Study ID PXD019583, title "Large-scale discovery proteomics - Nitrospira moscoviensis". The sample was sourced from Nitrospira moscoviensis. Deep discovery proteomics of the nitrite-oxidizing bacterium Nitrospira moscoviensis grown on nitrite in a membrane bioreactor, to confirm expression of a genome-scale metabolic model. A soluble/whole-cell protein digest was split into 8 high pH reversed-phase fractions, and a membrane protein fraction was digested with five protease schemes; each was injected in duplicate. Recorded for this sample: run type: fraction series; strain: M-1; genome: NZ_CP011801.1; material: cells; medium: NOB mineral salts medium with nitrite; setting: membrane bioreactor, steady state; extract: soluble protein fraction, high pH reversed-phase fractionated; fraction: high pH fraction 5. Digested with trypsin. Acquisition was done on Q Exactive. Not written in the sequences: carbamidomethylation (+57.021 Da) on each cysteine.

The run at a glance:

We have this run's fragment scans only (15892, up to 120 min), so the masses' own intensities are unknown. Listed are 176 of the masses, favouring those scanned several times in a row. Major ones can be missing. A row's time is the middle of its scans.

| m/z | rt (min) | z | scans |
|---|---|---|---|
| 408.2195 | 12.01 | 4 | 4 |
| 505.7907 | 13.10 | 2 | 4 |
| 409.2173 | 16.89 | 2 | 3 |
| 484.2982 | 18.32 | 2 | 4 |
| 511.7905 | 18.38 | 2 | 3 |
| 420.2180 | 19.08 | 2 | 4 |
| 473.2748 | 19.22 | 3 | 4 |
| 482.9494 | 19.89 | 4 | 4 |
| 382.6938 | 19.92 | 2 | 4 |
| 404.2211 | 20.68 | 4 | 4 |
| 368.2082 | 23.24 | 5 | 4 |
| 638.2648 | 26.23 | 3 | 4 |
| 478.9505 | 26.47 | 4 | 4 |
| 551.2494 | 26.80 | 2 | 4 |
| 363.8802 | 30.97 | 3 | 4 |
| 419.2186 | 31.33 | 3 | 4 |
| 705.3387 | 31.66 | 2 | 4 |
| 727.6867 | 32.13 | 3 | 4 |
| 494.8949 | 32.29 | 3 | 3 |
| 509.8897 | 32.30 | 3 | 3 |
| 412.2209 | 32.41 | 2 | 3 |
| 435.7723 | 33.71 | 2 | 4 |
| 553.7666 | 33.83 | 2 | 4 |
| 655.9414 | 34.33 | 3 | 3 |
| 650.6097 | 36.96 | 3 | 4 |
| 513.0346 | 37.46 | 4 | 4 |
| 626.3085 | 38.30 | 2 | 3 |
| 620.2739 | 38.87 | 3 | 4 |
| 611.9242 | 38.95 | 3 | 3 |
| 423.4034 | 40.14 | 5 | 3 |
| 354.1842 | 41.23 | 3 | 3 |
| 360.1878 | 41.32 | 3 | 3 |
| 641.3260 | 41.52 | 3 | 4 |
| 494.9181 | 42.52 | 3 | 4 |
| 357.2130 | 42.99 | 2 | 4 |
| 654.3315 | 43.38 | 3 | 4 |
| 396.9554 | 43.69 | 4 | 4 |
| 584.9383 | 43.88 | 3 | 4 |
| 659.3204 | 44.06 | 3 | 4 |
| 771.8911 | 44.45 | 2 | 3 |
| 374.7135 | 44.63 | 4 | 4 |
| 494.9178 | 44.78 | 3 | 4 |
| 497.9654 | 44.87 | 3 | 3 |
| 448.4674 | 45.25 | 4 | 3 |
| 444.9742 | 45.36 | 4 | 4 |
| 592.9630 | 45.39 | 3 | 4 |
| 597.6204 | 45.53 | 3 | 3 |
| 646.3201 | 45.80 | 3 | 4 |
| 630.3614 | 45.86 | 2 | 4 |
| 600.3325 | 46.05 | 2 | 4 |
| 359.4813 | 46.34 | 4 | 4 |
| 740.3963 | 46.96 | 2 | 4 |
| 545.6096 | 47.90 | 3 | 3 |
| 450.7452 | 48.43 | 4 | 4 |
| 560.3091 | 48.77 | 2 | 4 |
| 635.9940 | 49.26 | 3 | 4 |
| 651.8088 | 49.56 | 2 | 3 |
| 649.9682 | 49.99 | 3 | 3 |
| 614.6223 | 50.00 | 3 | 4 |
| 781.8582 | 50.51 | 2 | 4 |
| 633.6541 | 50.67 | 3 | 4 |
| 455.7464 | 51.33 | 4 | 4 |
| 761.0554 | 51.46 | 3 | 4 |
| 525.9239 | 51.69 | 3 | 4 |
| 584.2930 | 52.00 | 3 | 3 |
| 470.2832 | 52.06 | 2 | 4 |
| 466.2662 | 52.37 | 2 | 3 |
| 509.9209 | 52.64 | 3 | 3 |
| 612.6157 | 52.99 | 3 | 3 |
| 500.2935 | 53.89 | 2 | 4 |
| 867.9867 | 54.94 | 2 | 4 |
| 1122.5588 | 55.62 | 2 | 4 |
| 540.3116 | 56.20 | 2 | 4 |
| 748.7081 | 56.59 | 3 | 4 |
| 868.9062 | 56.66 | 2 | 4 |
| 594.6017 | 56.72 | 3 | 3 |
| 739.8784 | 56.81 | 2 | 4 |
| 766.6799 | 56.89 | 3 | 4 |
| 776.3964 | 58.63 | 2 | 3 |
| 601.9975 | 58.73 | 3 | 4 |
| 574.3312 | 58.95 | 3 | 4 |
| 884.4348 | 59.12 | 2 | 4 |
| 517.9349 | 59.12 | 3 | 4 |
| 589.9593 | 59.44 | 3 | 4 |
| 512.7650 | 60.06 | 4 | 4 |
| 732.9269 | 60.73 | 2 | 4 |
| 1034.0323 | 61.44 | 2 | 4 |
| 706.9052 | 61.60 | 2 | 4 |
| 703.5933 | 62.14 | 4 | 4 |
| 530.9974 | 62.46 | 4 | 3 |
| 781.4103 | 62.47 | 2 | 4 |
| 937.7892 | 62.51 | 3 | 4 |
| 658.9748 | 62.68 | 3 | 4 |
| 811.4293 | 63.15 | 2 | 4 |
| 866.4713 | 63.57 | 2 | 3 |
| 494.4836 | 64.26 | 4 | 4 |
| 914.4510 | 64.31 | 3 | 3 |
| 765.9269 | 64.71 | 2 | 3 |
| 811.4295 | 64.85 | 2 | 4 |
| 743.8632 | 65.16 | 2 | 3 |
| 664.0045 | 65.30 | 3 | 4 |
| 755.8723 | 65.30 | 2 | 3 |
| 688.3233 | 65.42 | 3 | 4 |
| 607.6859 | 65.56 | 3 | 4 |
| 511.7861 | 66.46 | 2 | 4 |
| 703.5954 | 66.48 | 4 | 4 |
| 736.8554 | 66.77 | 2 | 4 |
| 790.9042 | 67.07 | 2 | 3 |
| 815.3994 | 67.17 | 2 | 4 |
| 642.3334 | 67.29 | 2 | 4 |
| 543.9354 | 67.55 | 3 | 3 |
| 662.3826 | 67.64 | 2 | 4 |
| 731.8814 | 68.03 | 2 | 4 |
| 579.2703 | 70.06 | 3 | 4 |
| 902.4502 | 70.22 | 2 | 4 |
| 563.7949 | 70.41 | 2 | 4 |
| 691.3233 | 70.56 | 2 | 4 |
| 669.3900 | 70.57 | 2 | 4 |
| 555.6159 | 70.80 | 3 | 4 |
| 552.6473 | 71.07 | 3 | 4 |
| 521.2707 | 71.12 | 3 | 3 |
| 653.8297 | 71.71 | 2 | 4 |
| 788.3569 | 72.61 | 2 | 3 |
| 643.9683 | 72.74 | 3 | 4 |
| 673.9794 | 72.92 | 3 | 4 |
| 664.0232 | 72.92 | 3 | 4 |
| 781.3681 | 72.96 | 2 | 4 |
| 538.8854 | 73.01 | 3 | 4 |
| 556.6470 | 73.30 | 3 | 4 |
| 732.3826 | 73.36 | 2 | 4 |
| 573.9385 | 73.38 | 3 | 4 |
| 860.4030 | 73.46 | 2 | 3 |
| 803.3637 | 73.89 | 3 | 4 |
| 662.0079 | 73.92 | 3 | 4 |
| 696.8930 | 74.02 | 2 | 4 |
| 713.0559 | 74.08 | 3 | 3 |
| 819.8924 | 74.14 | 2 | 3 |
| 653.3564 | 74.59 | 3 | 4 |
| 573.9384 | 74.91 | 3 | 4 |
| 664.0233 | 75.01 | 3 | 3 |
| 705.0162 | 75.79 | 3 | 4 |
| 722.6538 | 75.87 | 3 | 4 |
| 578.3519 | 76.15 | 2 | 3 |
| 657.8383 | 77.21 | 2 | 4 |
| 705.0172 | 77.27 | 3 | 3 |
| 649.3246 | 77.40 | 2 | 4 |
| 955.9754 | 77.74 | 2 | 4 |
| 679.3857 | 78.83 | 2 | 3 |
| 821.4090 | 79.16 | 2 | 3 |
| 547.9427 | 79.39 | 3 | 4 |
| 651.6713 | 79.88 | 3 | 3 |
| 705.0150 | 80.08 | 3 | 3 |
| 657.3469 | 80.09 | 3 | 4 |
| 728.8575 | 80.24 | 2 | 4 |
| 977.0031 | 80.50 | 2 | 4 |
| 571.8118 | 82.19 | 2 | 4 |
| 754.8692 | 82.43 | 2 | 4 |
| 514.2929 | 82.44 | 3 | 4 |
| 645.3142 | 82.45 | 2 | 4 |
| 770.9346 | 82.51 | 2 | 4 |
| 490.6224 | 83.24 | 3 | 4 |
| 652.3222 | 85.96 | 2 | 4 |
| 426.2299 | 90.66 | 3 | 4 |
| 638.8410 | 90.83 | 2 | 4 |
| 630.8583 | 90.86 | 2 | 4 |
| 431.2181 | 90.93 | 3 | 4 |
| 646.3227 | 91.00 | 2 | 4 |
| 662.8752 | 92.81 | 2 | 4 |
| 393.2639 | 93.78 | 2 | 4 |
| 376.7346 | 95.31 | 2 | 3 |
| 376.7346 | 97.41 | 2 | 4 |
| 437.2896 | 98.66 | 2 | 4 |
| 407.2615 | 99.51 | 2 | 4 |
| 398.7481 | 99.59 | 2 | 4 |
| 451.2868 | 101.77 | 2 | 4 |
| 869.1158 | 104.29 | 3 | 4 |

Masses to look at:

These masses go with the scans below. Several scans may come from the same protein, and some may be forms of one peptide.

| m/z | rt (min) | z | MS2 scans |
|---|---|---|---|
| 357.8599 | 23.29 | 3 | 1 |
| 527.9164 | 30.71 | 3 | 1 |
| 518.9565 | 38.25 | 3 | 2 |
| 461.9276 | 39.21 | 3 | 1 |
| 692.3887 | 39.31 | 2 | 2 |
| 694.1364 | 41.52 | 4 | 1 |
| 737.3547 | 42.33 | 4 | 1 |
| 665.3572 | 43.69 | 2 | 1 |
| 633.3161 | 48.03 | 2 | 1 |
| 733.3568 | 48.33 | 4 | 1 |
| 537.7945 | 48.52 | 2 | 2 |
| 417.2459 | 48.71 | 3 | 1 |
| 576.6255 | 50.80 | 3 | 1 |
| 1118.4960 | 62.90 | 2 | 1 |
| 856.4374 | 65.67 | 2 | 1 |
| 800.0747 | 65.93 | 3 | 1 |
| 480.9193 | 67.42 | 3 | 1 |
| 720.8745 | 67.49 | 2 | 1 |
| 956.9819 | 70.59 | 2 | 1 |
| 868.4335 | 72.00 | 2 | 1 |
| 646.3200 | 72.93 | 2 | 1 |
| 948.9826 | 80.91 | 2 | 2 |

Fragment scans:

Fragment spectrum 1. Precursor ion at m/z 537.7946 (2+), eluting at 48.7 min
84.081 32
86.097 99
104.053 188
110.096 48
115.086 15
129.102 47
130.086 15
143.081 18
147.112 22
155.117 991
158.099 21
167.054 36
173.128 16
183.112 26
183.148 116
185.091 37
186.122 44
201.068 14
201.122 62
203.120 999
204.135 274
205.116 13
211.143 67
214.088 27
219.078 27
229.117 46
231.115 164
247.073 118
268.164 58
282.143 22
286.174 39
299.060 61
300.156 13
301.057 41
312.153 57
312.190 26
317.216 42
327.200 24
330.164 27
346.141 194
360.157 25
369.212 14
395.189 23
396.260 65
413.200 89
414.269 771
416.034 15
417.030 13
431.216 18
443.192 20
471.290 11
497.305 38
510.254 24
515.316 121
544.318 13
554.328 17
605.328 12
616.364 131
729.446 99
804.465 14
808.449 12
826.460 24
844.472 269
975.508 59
Peptide: VMDLTTPIGK - 99%
Protein: Transcription termination factor Rho (rho, A0A0K2G8R5)
Assignments: 147.112 is y1, 204.135 is y2, 317.216 is y3, 414.269 is y4, 515.316 is y5, 616.364 is y6, 729.446 is y7, 844.472 is y8, 975.508 is y9, 231.115 is b2, 346.141 is b3, 129.102 is y1-H2O, 130.086 is y1-NH3, 186.122 is y2-H2O, 396.260 is y4-H2O, 497.305 is y5-H2O, 826.460 is y8-H2O, 203.120 is a2, 183.148 is int PI-CO, 201.122 is int DL-CO, 211.143 is int PI, 219.078 is int MD-CO, 229.117 is int DL, 247.073 is int MD, 268.164 is int PIG, 282.143 is int TTP-H2O, 300.156 is int TTP, 312.153 is int DLT-H2O, 312.190 is int TPI, 330.164 is int DLT, 360.157 is int MDL, 369.212 is int TPIG, 84.081 is imm(K-NH3), 86.097 is imm(L/I), 104.053 is imm(M)

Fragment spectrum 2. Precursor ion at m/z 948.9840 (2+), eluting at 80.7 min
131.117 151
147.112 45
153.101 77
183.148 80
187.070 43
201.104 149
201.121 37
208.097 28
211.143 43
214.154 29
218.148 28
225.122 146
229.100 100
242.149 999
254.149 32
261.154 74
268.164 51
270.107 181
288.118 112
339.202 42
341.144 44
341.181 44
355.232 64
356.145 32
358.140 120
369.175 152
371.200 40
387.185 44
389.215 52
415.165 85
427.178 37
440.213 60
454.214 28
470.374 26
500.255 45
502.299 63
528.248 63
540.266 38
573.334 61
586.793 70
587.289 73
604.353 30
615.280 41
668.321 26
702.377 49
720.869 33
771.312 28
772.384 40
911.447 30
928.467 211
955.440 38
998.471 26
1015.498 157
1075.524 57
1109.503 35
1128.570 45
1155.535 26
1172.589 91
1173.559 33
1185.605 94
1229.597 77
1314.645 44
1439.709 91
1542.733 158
Peptide: LQIPMEGLSPEEALQNK - 99%
Protein: Putative RNA polymerase sigma-E factor (Sigma-24) (NITMOv2_4588, A0A0K2GJ48)
Assignments: 147.112 is y1, 261.154 is y2, 389.215 is y3, 502.299 is y4, 573.334 is y5, 702.377 is y6, 928.467 is y8, 1015.498 is y9, 1185.605 is y11, 1314.645 is y12, 1542.733 is y14, 242.149 is b2, 355.232 is b3, 371.200 is y3-H2O, 911.447 is y8-NH3, 998.471 is y9-NH3, 225.122 is b2-NH3, 214.154 is a2, 183.148 is int IP-CO, 187.070 is int EG, 201.104 is int PM-CO, 201.121 is int LS, 211.143 is int IP, 229.100 is int PM, 339.202 is int QIP, 356.145 is int PEE, 358.140 is int PME, 387.185 is int EGLS, 415.165 is int PMEG, 427.178 is int PEEA, 528.248 is int PMEGL, 540.266 is int PEEAL, 615.280 is int PMEGLS, 668.321 is int PEEALQ

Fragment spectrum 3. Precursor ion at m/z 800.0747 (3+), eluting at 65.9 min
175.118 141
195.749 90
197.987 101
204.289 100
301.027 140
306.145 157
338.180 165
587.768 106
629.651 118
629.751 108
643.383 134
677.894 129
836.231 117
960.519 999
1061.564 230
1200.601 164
Peptide: KAEDEWITQVHTPGYVAALNR - 90%
Protein: Histone deacetylase domain-containing protein (NITMOv2_3599, A0A0K2GGC5)
Assignments: 175.118 is y1, 643.383 is y6, 960.519 is y9, 1061.564 is y10, 338.180 is int VHT

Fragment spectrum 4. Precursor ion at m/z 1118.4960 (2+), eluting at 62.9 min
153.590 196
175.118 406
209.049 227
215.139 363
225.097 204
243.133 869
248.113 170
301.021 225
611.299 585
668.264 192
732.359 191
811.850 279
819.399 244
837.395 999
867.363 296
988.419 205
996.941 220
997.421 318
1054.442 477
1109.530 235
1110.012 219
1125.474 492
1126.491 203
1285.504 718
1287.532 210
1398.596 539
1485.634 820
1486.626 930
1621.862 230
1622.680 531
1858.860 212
Peptide: unknown

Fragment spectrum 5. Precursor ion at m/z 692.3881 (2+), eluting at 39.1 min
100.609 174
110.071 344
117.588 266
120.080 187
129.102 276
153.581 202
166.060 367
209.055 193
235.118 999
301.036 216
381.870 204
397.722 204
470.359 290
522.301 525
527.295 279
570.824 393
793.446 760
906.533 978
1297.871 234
Peptide: KDPHLGLATIYR - 90%
Protein: Ferric uptake regulation protein (fur, A0A0K2G8T7)
Assignments: 793.446 is y7, 906.533 is y8, 522.301 is y9^2, 570.824 is y10^2, 235.118 is int PH, 110.071 is imm(H)

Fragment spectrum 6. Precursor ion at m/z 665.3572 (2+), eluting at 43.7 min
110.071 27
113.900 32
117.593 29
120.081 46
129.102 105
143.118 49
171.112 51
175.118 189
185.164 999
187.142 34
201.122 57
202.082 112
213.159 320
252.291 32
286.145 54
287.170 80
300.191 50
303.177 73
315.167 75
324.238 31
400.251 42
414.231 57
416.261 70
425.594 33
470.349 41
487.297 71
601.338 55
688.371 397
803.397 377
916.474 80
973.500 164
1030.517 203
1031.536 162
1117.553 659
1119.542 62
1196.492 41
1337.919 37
Peptide: VLSGGLDSNALQR - 99%
Protein: Transcription termination factor Rho (rho, A0A0K2G8R5)
Assignments: 175.118 is y1, 303.177 is y2, 416.261 is y3, 487.297 is y4, 601.338 is y5, 688.371 is y6, 803.397 is y7, 916.474 is y8, 973.500 is y9, 1030.517 is y10, 1117.553 is y11, 213.159 is b2, 300.191 is b3, 414.231 is b5, 185.164 is a2, 143.118 is int GL-CO, 171.112 is int GL, 201.122 is int LS, 202.082 is int SN, 315.167 is int LSGG

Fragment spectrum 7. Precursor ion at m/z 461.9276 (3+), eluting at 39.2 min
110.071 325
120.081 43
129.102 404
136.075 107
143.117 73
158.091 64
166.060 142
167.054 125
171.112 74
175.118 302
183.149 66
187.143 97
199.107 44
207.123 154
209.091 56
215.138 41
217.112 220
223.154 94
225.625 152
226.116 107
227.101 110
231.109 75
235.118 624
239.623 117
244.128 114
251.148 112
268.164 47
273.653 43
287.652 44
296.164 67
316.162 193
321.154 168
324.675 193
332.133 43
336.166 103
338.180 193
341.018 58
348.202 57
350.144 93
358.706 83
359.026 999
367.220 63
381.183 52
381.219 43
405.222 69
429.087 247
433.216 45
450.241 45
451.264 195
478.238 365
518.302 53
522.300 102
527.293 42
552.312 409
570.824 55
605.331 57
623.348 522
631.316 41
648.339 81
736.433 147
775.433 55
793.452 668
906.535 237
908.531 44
The same neutral mass as scan 5, in a different charge state and at about the same time. The peaks in common include scan 5's y7, y8, y9^2 and y10^2.
Peptide: KDPHLGLATIYR - 99%
Protein: Ferric uptake regulation protein (fur, A0A0K2G8T7)
Assignments: 175.118 is y1, 338.180 is y2, 451.264 is y3, 552.312 is y4, 623.348 is y5, 736.433 is y6, 793.452 is y7, 906.535 is y8, 522.300 is y9^2, 570.824 is y10^2, 244.128 is b2, 478.238 is b4, 239.623 is b4^2, 296.164 is b5^2, 648.339 is b6, 324.675 is b6^2, 381.219 is b7^2, 605.331 is b11^2, 158.091 is y1-NH3, 321.154 is y2-NH3, 226.116 is b2-H2O, 227.101 is b2-NH3, 231.109 is b4-NH3^2, 287.652 is b5-NH3^2, 631.316 is b6-NH3, 316.162 is b6-NH3^2, 450.241 is a4, 143.117 is int LG-CO, 171.112 is int LG, 187.143 is int TI-CO, 207.123 is int PH-CO, 215.138 is int TI, 223.154 is int HL-CO, 235.118 is int PH, 251.148 is int HL, 348.202 is int PHL, 350.144 is int DPH, 405.222 is int PHLG, 110.071 is imm(H), 136.075 is imm(Y)

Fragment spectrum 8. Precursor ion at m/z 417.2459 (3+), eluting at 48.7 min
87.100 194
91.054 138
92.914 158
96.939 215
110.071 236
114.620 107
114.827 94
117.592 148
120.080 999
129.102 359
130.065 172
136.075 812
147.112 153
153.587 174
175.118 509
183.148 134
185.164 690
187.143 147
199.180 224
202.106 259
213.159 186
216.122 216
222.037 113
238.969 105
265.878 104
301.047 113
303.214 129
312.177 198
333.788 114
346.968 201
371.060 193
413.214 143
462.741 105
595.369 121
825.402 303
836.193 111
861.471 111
Peptide: VLLVDDHALVR - 99%
Protein: Oxygen sensor histidine kinase NreB (NITMOv2_2759, A0A0K2GE79)
Assignments: 175.118 is y1, 595.369 is y5, 413.214 is y7^2, 462.741 is y8^2, 213.159 is b2, 185.164 is a2, 110.071 is imm(H)

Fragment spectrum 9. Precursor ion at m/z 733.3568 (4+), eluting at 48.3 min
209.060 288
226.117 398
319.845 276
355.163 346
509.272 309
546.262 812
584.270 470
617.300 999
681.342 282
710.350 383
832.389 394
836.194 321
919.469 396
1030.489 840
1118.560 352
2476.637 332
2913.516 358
Peptide: SAHHLALGMVTPQESAAQAPTGSAAGGAADR - 60%
Protein: Uncharacterized protein (NITMOv2_0582, A0A0K2G7T6), if the peptide is right
Assignments: 546.262 is y6, 617.300 is y7, 832.389 is y10, 1030.489 is y12, 509.272 is b10^2, 226.117 is int PQ, 355.163 is int PQE, 584.270 is int PQESAA

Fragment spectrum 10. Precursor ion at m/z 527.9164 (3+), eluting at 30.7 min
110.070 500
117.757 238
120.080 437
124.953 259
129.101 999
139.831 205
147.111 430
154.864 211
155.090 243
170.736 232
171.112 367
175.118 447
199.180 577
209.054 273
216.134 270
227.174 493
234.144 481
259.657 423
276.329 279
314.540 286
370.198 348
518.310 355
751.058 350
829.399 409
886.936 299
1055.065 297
Peptide: not identified

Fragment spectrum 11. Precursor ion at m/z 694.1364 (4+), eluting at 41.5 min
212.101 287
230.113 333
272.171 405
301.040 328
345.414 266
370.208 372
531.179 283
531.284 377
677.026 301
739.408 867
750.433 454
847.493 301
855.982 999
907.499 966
Peptide: none found

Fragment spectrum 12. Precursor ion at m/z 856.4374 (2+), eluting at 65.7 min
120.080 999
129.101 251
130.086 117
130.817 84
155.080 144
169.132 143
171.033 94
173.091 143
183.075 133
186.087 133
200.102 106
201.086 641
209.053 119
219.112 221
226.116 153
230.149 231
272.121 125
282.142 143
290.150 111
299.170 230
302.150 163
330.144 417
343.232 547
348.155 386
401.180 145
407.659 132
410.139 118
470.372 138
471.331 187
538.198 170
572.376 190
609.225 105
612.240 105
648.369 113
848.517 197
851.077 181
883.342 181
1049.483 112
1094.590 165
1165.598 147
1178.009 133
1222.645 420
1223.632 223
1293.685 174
Peptide: EAFAAGAMDYITKPVK - 99%
Protein: Response regulator (NITMOv2_1124, A0A0K2G9E1)
Assignments: 343.232 is y3, 471.331 is y4, 572.376 is y5, 848.517 is y7, 1094.590 is y9, 1222.645 is y11, 1293.685 is y12, 201.086 is b2, 348.155 is b3, 129.101 is y1-H2O, 130.086 is y1-NH3, 183.075 is b2-H2O, 330.144 is b3-H2O, 401.180 is b4-H2O, 173.091 is a2, 200.102 is int AAG, 219.112 is int AF, 230.149 is int TK, 290.150 is int AFA, 410.139 is int MDY, 120.080 is imm(F)

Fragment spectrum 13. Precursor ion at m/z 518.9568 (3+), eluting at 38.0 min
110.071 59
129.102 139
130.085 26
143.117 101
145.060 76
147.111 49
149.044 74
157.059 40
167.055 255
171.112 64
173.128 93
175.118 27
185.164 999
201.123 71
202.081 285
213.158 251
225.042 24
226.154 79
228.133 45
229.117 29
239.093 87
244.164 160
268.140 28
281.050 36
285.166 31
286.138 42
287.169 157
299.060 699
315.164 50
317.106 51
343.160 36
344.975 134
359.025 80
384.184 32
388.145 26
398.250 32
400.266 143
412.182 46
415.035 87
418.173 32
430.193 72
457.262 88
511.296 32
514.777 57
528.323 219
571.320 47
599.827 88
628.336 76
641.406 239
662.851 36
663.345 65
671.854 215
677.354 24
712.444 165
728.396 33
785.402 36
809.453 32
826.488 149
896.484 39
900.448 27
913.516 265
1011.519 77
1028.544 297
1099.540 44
Against scan 6, this peptide measures about 225.15 Da heavier. The peaks in common include scan 6's b2. Moved by the same mass: that scan's y1 to 400.266 (y3 here), y2 to 528.323 (y4 here), y3 to 641.406 (y5 here), y4 to 712.444 (y6 here), y5 to 826.488 (y7 here).
Peptide: VLSGGLDSNALQRPK - 99%
Protein: Transcription termination factor Rho (rho, A0A0K2G8R5)
Assignments: 147.111 is y1, 244.164 is y2, 400.266 is y3, 528.323 is y4, 641.406 is y5, 712.444 is y6, 826.488 is y7, 913.516 is y8, 457.262 is y8^2, 1028.544 is y9, 514.777 is y9^2, 571.320 is y10^2, 599.827 is y11^2, 628.336 is y12^2, 671.854 is y13^2, 728.396 is y14^2, 213.158 is b2, 129.102 is y1-H2O, 130.085 is y1-NH3, 226.154 is y2-H2O, 511.296 is y4-NH3, 809.453 is y7-NH3, 896.484 is y8-NH3, 1011.519 is y9-NH3, 662.851 is y13-H2O^2, 663.345 is y13-NH3^2, 185.164 is a2, 143.117 is int GL-CO, 145.060 is int SG, 171.112 is int GL, 173.128 is int LS-CO, 201.123 is int LS, 202.081 is int SN, 228.133 is int GGL, 229.117 is int LD, 285.166 is int QR, 286.138 is int GLD, 315.164 is int LSGG, 317.106 is int DSN, 343.160 is int GGLD, 388.145 is int DSNA, 398.250 is int LQR, 430.193 is int LDSN

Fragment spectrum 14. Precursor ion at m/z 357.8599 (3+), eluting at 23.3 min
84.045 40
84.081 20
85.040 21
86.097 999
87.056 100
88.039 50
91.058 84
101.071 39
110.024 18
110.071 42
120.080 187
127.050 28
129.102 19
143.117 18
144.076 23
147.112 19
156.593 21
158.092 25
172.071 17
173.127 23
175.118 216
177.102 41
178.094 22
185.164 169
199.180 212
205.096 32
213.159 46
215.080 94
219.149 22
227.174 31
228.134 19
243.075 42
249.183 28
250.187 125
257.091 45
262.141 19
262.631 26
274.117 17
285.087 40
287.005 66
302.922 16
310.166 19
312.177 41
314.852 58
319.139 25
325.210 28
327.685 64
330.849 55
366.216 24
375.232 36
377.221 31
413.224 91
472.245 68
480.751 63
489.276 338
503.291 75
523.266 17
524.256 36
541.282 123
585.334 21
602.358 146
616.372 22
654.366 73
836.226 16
Peptide: NGFVIQTHR - 99%
Protein: Ferric uptake regulation protein (fur, A0A0K2G8T7)
Assignments: 175.118 is y1, 312.177 is y2, 156.593 is y2^2, 413.224 is y3, 541.282 is y4, 654.366 is y5, 327.685 is y5^2, 377.221 is y6^2, 172.071 is b2, 319.139 is b3, 158.092 is y1-NH3, 523.266 is y4-H2O, 524.256 is y4-NH3, 262.141 is y4-H2O^2, 262.631 is y4-NH3^2, 87.056 is a1, 144.076 is a2, 177.102 is int GF-CO, 185.164 is int VI-CO, 205.096 is int GF, 213.159 is int VI, 84.045 is imm(Q-NH3), 86.097 is imm(L/I), 101.071 is imm(Q), 110.071 is imm(H), 120.080 is imm(F)

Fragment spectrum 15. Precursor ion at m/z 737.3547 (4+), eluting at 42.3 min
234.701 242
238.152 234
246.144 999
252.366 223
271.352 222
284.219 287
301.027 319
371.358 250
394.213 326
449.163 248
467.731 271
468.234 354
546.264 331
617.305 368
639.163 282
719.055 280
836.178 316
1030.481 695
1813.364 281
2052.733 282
Peptide: SAHHLALGM[+15.9949]VTPQESAAQAPTGSAAGGAADR - 60%
Protein: Uncharacterized protein (NITMOv2_0582, A0A0K2G7T6), if the peptide is right
Assignments: 546.264 is y6, 1030.481 is y12, 617.305 is b6, 394.213 is b8^2, 467.731 is b9^2

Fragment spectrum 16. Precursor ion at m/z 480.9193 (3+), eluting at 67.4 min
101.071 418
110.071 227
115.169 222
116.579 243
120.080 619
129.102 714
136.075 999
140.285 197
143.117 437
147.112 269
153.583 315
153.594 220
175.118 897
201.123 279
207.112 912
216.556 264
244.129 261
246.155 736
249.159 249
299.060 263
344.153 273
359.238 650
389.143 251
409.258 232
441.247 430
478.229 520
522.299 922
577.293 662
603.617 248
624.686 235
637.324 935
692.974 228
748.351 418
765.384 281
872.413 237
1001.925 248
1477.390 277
Peptide: SFKDVVQDYIAR - 99%
Protein: Uncharacterized protein (NITMOv2_2944, A0A0K2GEQ7)
Assignments: 175.118 is y1, 246.155 is y2, 359.238 is y3, 522.299 is y4, 637.324 is y5, 765.384 is y6, 478.229 is b4, 577.293 is b5, 748.351 is y6-NH3, 207.112 is a2, 244.129 is int KD, 101.071 is imm(Q), 120.080 is imm(F), 136.075 is imm(Y)

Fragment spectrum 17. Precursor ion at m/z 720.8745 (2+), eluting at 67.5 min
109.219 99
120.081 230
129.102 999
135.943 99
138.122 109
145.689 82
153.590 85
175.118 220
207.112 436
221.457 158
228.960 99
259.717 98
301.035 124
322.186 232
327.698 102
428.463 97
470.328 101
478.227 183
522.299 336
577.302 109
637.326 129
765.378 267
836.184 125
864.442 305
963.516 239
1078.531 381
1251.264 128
The same neutral mass as scan 16, in a different charge state and at about the same time. Shared peaks include scan 16's b4, b5, y1, y4, y5 and y6.
Peptide: SFKDVVQDYIAR - 99%
Protein: Uncharacterized protein (NITMOv2_2944, A0A0K2GEQ7)
Assignments: 175.118 is y1, 522.299 is y4, 637.326 is y5, 765.378 is y6, 864.442 is y7, 963.516 is y8, 1078.531 is y9, 478.227 is b4, 577.302 is b5, 207.112 is a2, 120.081 is imm(F)

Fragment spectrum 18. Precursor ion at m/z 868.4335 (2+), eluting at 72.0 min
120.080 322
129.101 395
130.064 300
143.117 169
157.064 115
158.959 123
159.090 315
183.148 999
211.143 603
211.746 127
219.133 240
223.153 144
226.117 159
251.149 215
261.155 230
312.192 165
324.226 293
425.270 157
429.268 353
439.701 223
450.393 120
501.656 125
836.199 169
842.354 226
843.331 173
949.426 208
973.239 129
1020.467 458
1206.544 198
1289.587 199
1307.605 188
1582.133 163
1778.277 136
Peptide: HLSQGPEEAAWTPILS - 90%
Protein: CRISPR-associated protein Cas5/DevS (devS, A0A0K2GAG9)
Assignments: 219.133 is y2, 429.268 is y4, 251.149 is b2, 439.701 is b8^2, 949.426 is b9, 1020.467 is b10, 1206.544 is b11, 1289.587 is b12-H2O, 223.153 is a2, 312.192 is int TPI, 324.226 is int PIL, 425.270 is int TPIL, 159.090 is imm(W)

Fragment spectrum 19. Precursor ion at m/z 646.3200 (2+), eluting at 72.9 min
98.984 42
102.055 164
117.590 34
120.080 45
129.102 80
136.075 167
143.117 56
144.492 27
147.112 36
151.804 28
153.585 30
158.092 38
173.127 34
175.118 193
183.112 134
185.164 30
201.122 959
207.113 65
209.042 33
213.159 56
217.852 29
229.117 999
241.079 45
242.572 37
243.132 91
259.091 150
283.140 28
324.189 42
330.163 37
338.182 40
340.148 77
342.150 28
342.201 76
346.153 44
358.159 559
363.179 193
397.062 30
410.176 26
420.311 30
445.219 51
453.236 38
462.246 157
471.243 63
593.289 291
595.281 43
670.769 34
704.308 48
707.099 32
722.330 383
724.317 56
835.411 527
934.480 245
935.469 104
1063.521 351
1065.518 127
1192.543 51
Peptide: VEEVLEMVGMR - 99%
Protein: ABC transporter domain-containing protein (NITMOv2_0966, A0A0K2G8W3)
Assignments: 175.118 is y1, 363.179 is y3, 462.246 is y4, 593.289 is y5, 722.330 is y6, 835.411 is y7, 934.480 is y8, 1063.521 is y9, 229.117 is b2, 358.159 is b3, 158.092 is y1-NH3, 346.153 is y3-NH3, 445.219 is y4-NH3, 340.148 is b3-H2O, 201.122 is a2, 330.163 is a3, 185.164 is int VL-CO, 213.159 is int VL, 241.079 is int EE-H2O, 243.132 is int LE, 259.091 is int EE, 324.189 is int EVL-H2O, 342.201 is int EVL, 471.243 is int EEVL, 102.055 is imm(E)

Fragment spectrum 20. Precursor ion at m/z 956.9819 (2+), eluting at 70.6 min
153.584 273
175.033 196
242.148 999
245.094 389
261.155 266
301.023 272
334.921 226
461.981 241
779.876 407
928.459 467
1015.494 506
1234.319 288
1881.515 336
Against scan 2, this peptide measures about 16.00 Da heavier. Recurring here: that scan's b2, y2, y8 and y9.
Peptide: LQIPM[+15.9949]EGLSPEEALQNK - 90%
Protein: Putative RNA polymerase sigma-E factor (Sigma-24) (NITMOv2_4588, A0A0K2GJ48)
Assignments: 261.155 is y2, 928.459 is y8, 1015.494 is y9, 779.876 is y14^2, 242.148 is b2, 245.094 is int PM[+15.9949]

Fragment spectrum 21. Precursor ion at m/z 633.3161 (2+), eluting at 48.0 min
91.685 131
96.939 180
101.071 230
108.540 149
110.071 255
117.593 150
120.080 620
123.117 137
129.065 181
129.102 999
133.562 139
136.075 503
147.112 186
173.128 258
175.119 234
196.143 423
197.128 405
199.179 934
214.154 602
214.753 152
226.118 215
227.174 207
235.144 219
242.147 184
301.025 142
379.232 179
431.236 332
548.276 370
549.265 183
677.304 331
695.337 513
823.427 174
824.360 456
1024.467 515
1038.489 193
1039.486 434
Peptide: QITVFMDQQR - 99%
Protein: RND-type permease AcrB (acrB, A0A0K2GAM3)
Assignments: 175.119 is y1, 431.236 is y3, 677.304 is y5, 824.360 is y6, 242.147 is b2, 101.071 is a1, 214.154 is a2, 120.080 is imm(F)

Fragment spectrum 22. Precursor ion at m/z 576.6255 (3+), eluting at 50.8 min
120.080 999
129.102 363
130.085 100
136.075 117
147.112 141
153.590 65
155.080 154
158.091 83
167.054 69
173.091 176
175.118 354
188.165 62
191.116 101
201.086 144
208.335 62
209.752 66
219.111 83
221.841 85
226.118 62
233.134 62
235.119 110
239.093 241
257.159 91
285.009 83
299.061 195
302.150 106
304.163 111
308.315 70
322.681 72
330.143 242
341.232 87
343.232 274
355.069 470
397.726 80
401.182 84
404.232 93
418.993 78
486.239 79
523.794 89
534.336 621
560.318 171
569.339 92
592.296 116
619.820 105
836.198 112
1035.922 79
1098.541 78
Peptide: EAFAAGAM[+15.9949]DYITKPVK - 90%
Protein: Response regulator (NITMOv2_1124, A0A0K2G9E1)
Assignments: 147.112 is y1, 343.232 is y3, 619.820 is y11^2, 201.086 is b2, 129.102 is y1-H2O, 130.085 is y1-NH3, 330.143 is b3-H2O, 401.182 is b4-H2O, 173.091 is a2, 120.080 is imm(F), 136.075 is imm(Y)

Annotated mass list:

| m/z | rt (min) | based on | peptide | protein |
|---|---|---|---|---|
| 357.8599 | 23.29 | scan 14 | NGFVIQTHR | fur |
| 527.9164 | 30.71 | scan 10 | no label | - |
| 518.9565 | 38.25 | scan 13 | VLSGGLDSNALQRPK | rho |
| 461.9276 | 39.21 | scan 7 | KDPHLGLATIYR | fur |
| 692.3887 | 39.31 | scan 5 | KDPHLGLATIYR | fur |
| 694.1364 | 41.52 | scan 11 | no label | - |
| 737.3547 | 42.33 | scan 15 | SAHHLALGM[+15.9949]VTPQESAAQAPTGSAAGGAADR (uncertain) | Uncharacterized protein (A0A0K2G7T6), if the peptide is right |
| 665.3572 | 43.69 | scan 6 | VLSGGLDSNALQR | rho |
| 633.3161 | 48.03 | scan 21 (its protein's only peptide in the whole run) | QITVFMDQQR | acrB (rests on one peptide) |
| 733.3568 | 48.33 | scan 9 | SAHHLALGMVTPQESAAQAPTGSAAGGAADR (uncertain) | Uncharacterized protein (A0A0K2G7T6), if the peptide is right |
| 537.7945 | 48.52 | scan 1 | VMDLTTPIGK | rho |
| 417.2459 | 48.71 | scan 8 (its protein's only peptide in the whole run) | VLLVDDHALVR | Oxygen sensor histidine kinase NreB (A0A0K2GE79) (rests on one peptide) |
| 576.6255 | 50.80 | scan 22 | EAFAAGAM[+15.9949]DYITKPVK | Response regulator (A0A0K2G9E1) |
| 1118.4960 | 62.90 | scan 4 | no label | - |
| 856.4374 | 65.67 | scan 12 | EAFAAGAMDYITKPVK | Response regulator (A0A0K2G9E1) |
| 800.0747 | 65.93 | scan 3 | KAEDEWITQVHTPGYVAALNR | Histone deacetylase domain-containing protein (A0A0K2GGC5) |
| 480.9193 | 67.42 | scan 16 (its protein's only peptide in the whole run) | SFKDVVQDYIAR | Uncharacterized protein (A0A0K2GEQ7) (rests on one peptide) |
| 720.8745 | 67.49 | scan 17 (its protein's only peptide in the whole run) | SFKDVVQDYIAR | Uncharacterized protein (A0A0K2GEQ7) (rests on one peptide) |
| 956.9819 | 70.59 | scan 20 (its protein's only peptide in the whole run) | LQIPM[+15.9949]EGLSPEEALQNK | Putative RNA polymerase sigma-E factor (Sigma-24) (A0A0K2GJ48) (rests on one peptide) |
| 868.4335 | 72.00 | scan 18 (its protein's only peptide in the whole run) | HLSQGPEEAAWTPILS | devS (rests on one peptide) |
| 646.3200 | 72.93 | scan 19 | VEEVLEMVGMR | ABC transporter domain-containing protein (A0A0K2G8W3) |
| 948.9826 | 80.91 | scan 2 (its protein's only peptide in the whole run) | LQIPMEGLSPEEALQNK | Putative RNA polymerase sigma-E factor (Sigma-24) (A0A0K2GJ48) (rests on one peptide) |

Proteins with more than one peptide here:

- Scans 1, 6 and 13: 3 peptides of Transcription termination factor Rho (rho, A0A0K2G8R5). These scans cover residues 166-175 and 289-303 of its 423 residues.
- Scans 5, 7 and 14: 2 peptides of Ferric uptake regulation protein (fur, A0A0K2G8T7). These scans cover residues 51-62 and 123-131 of its 143 residues.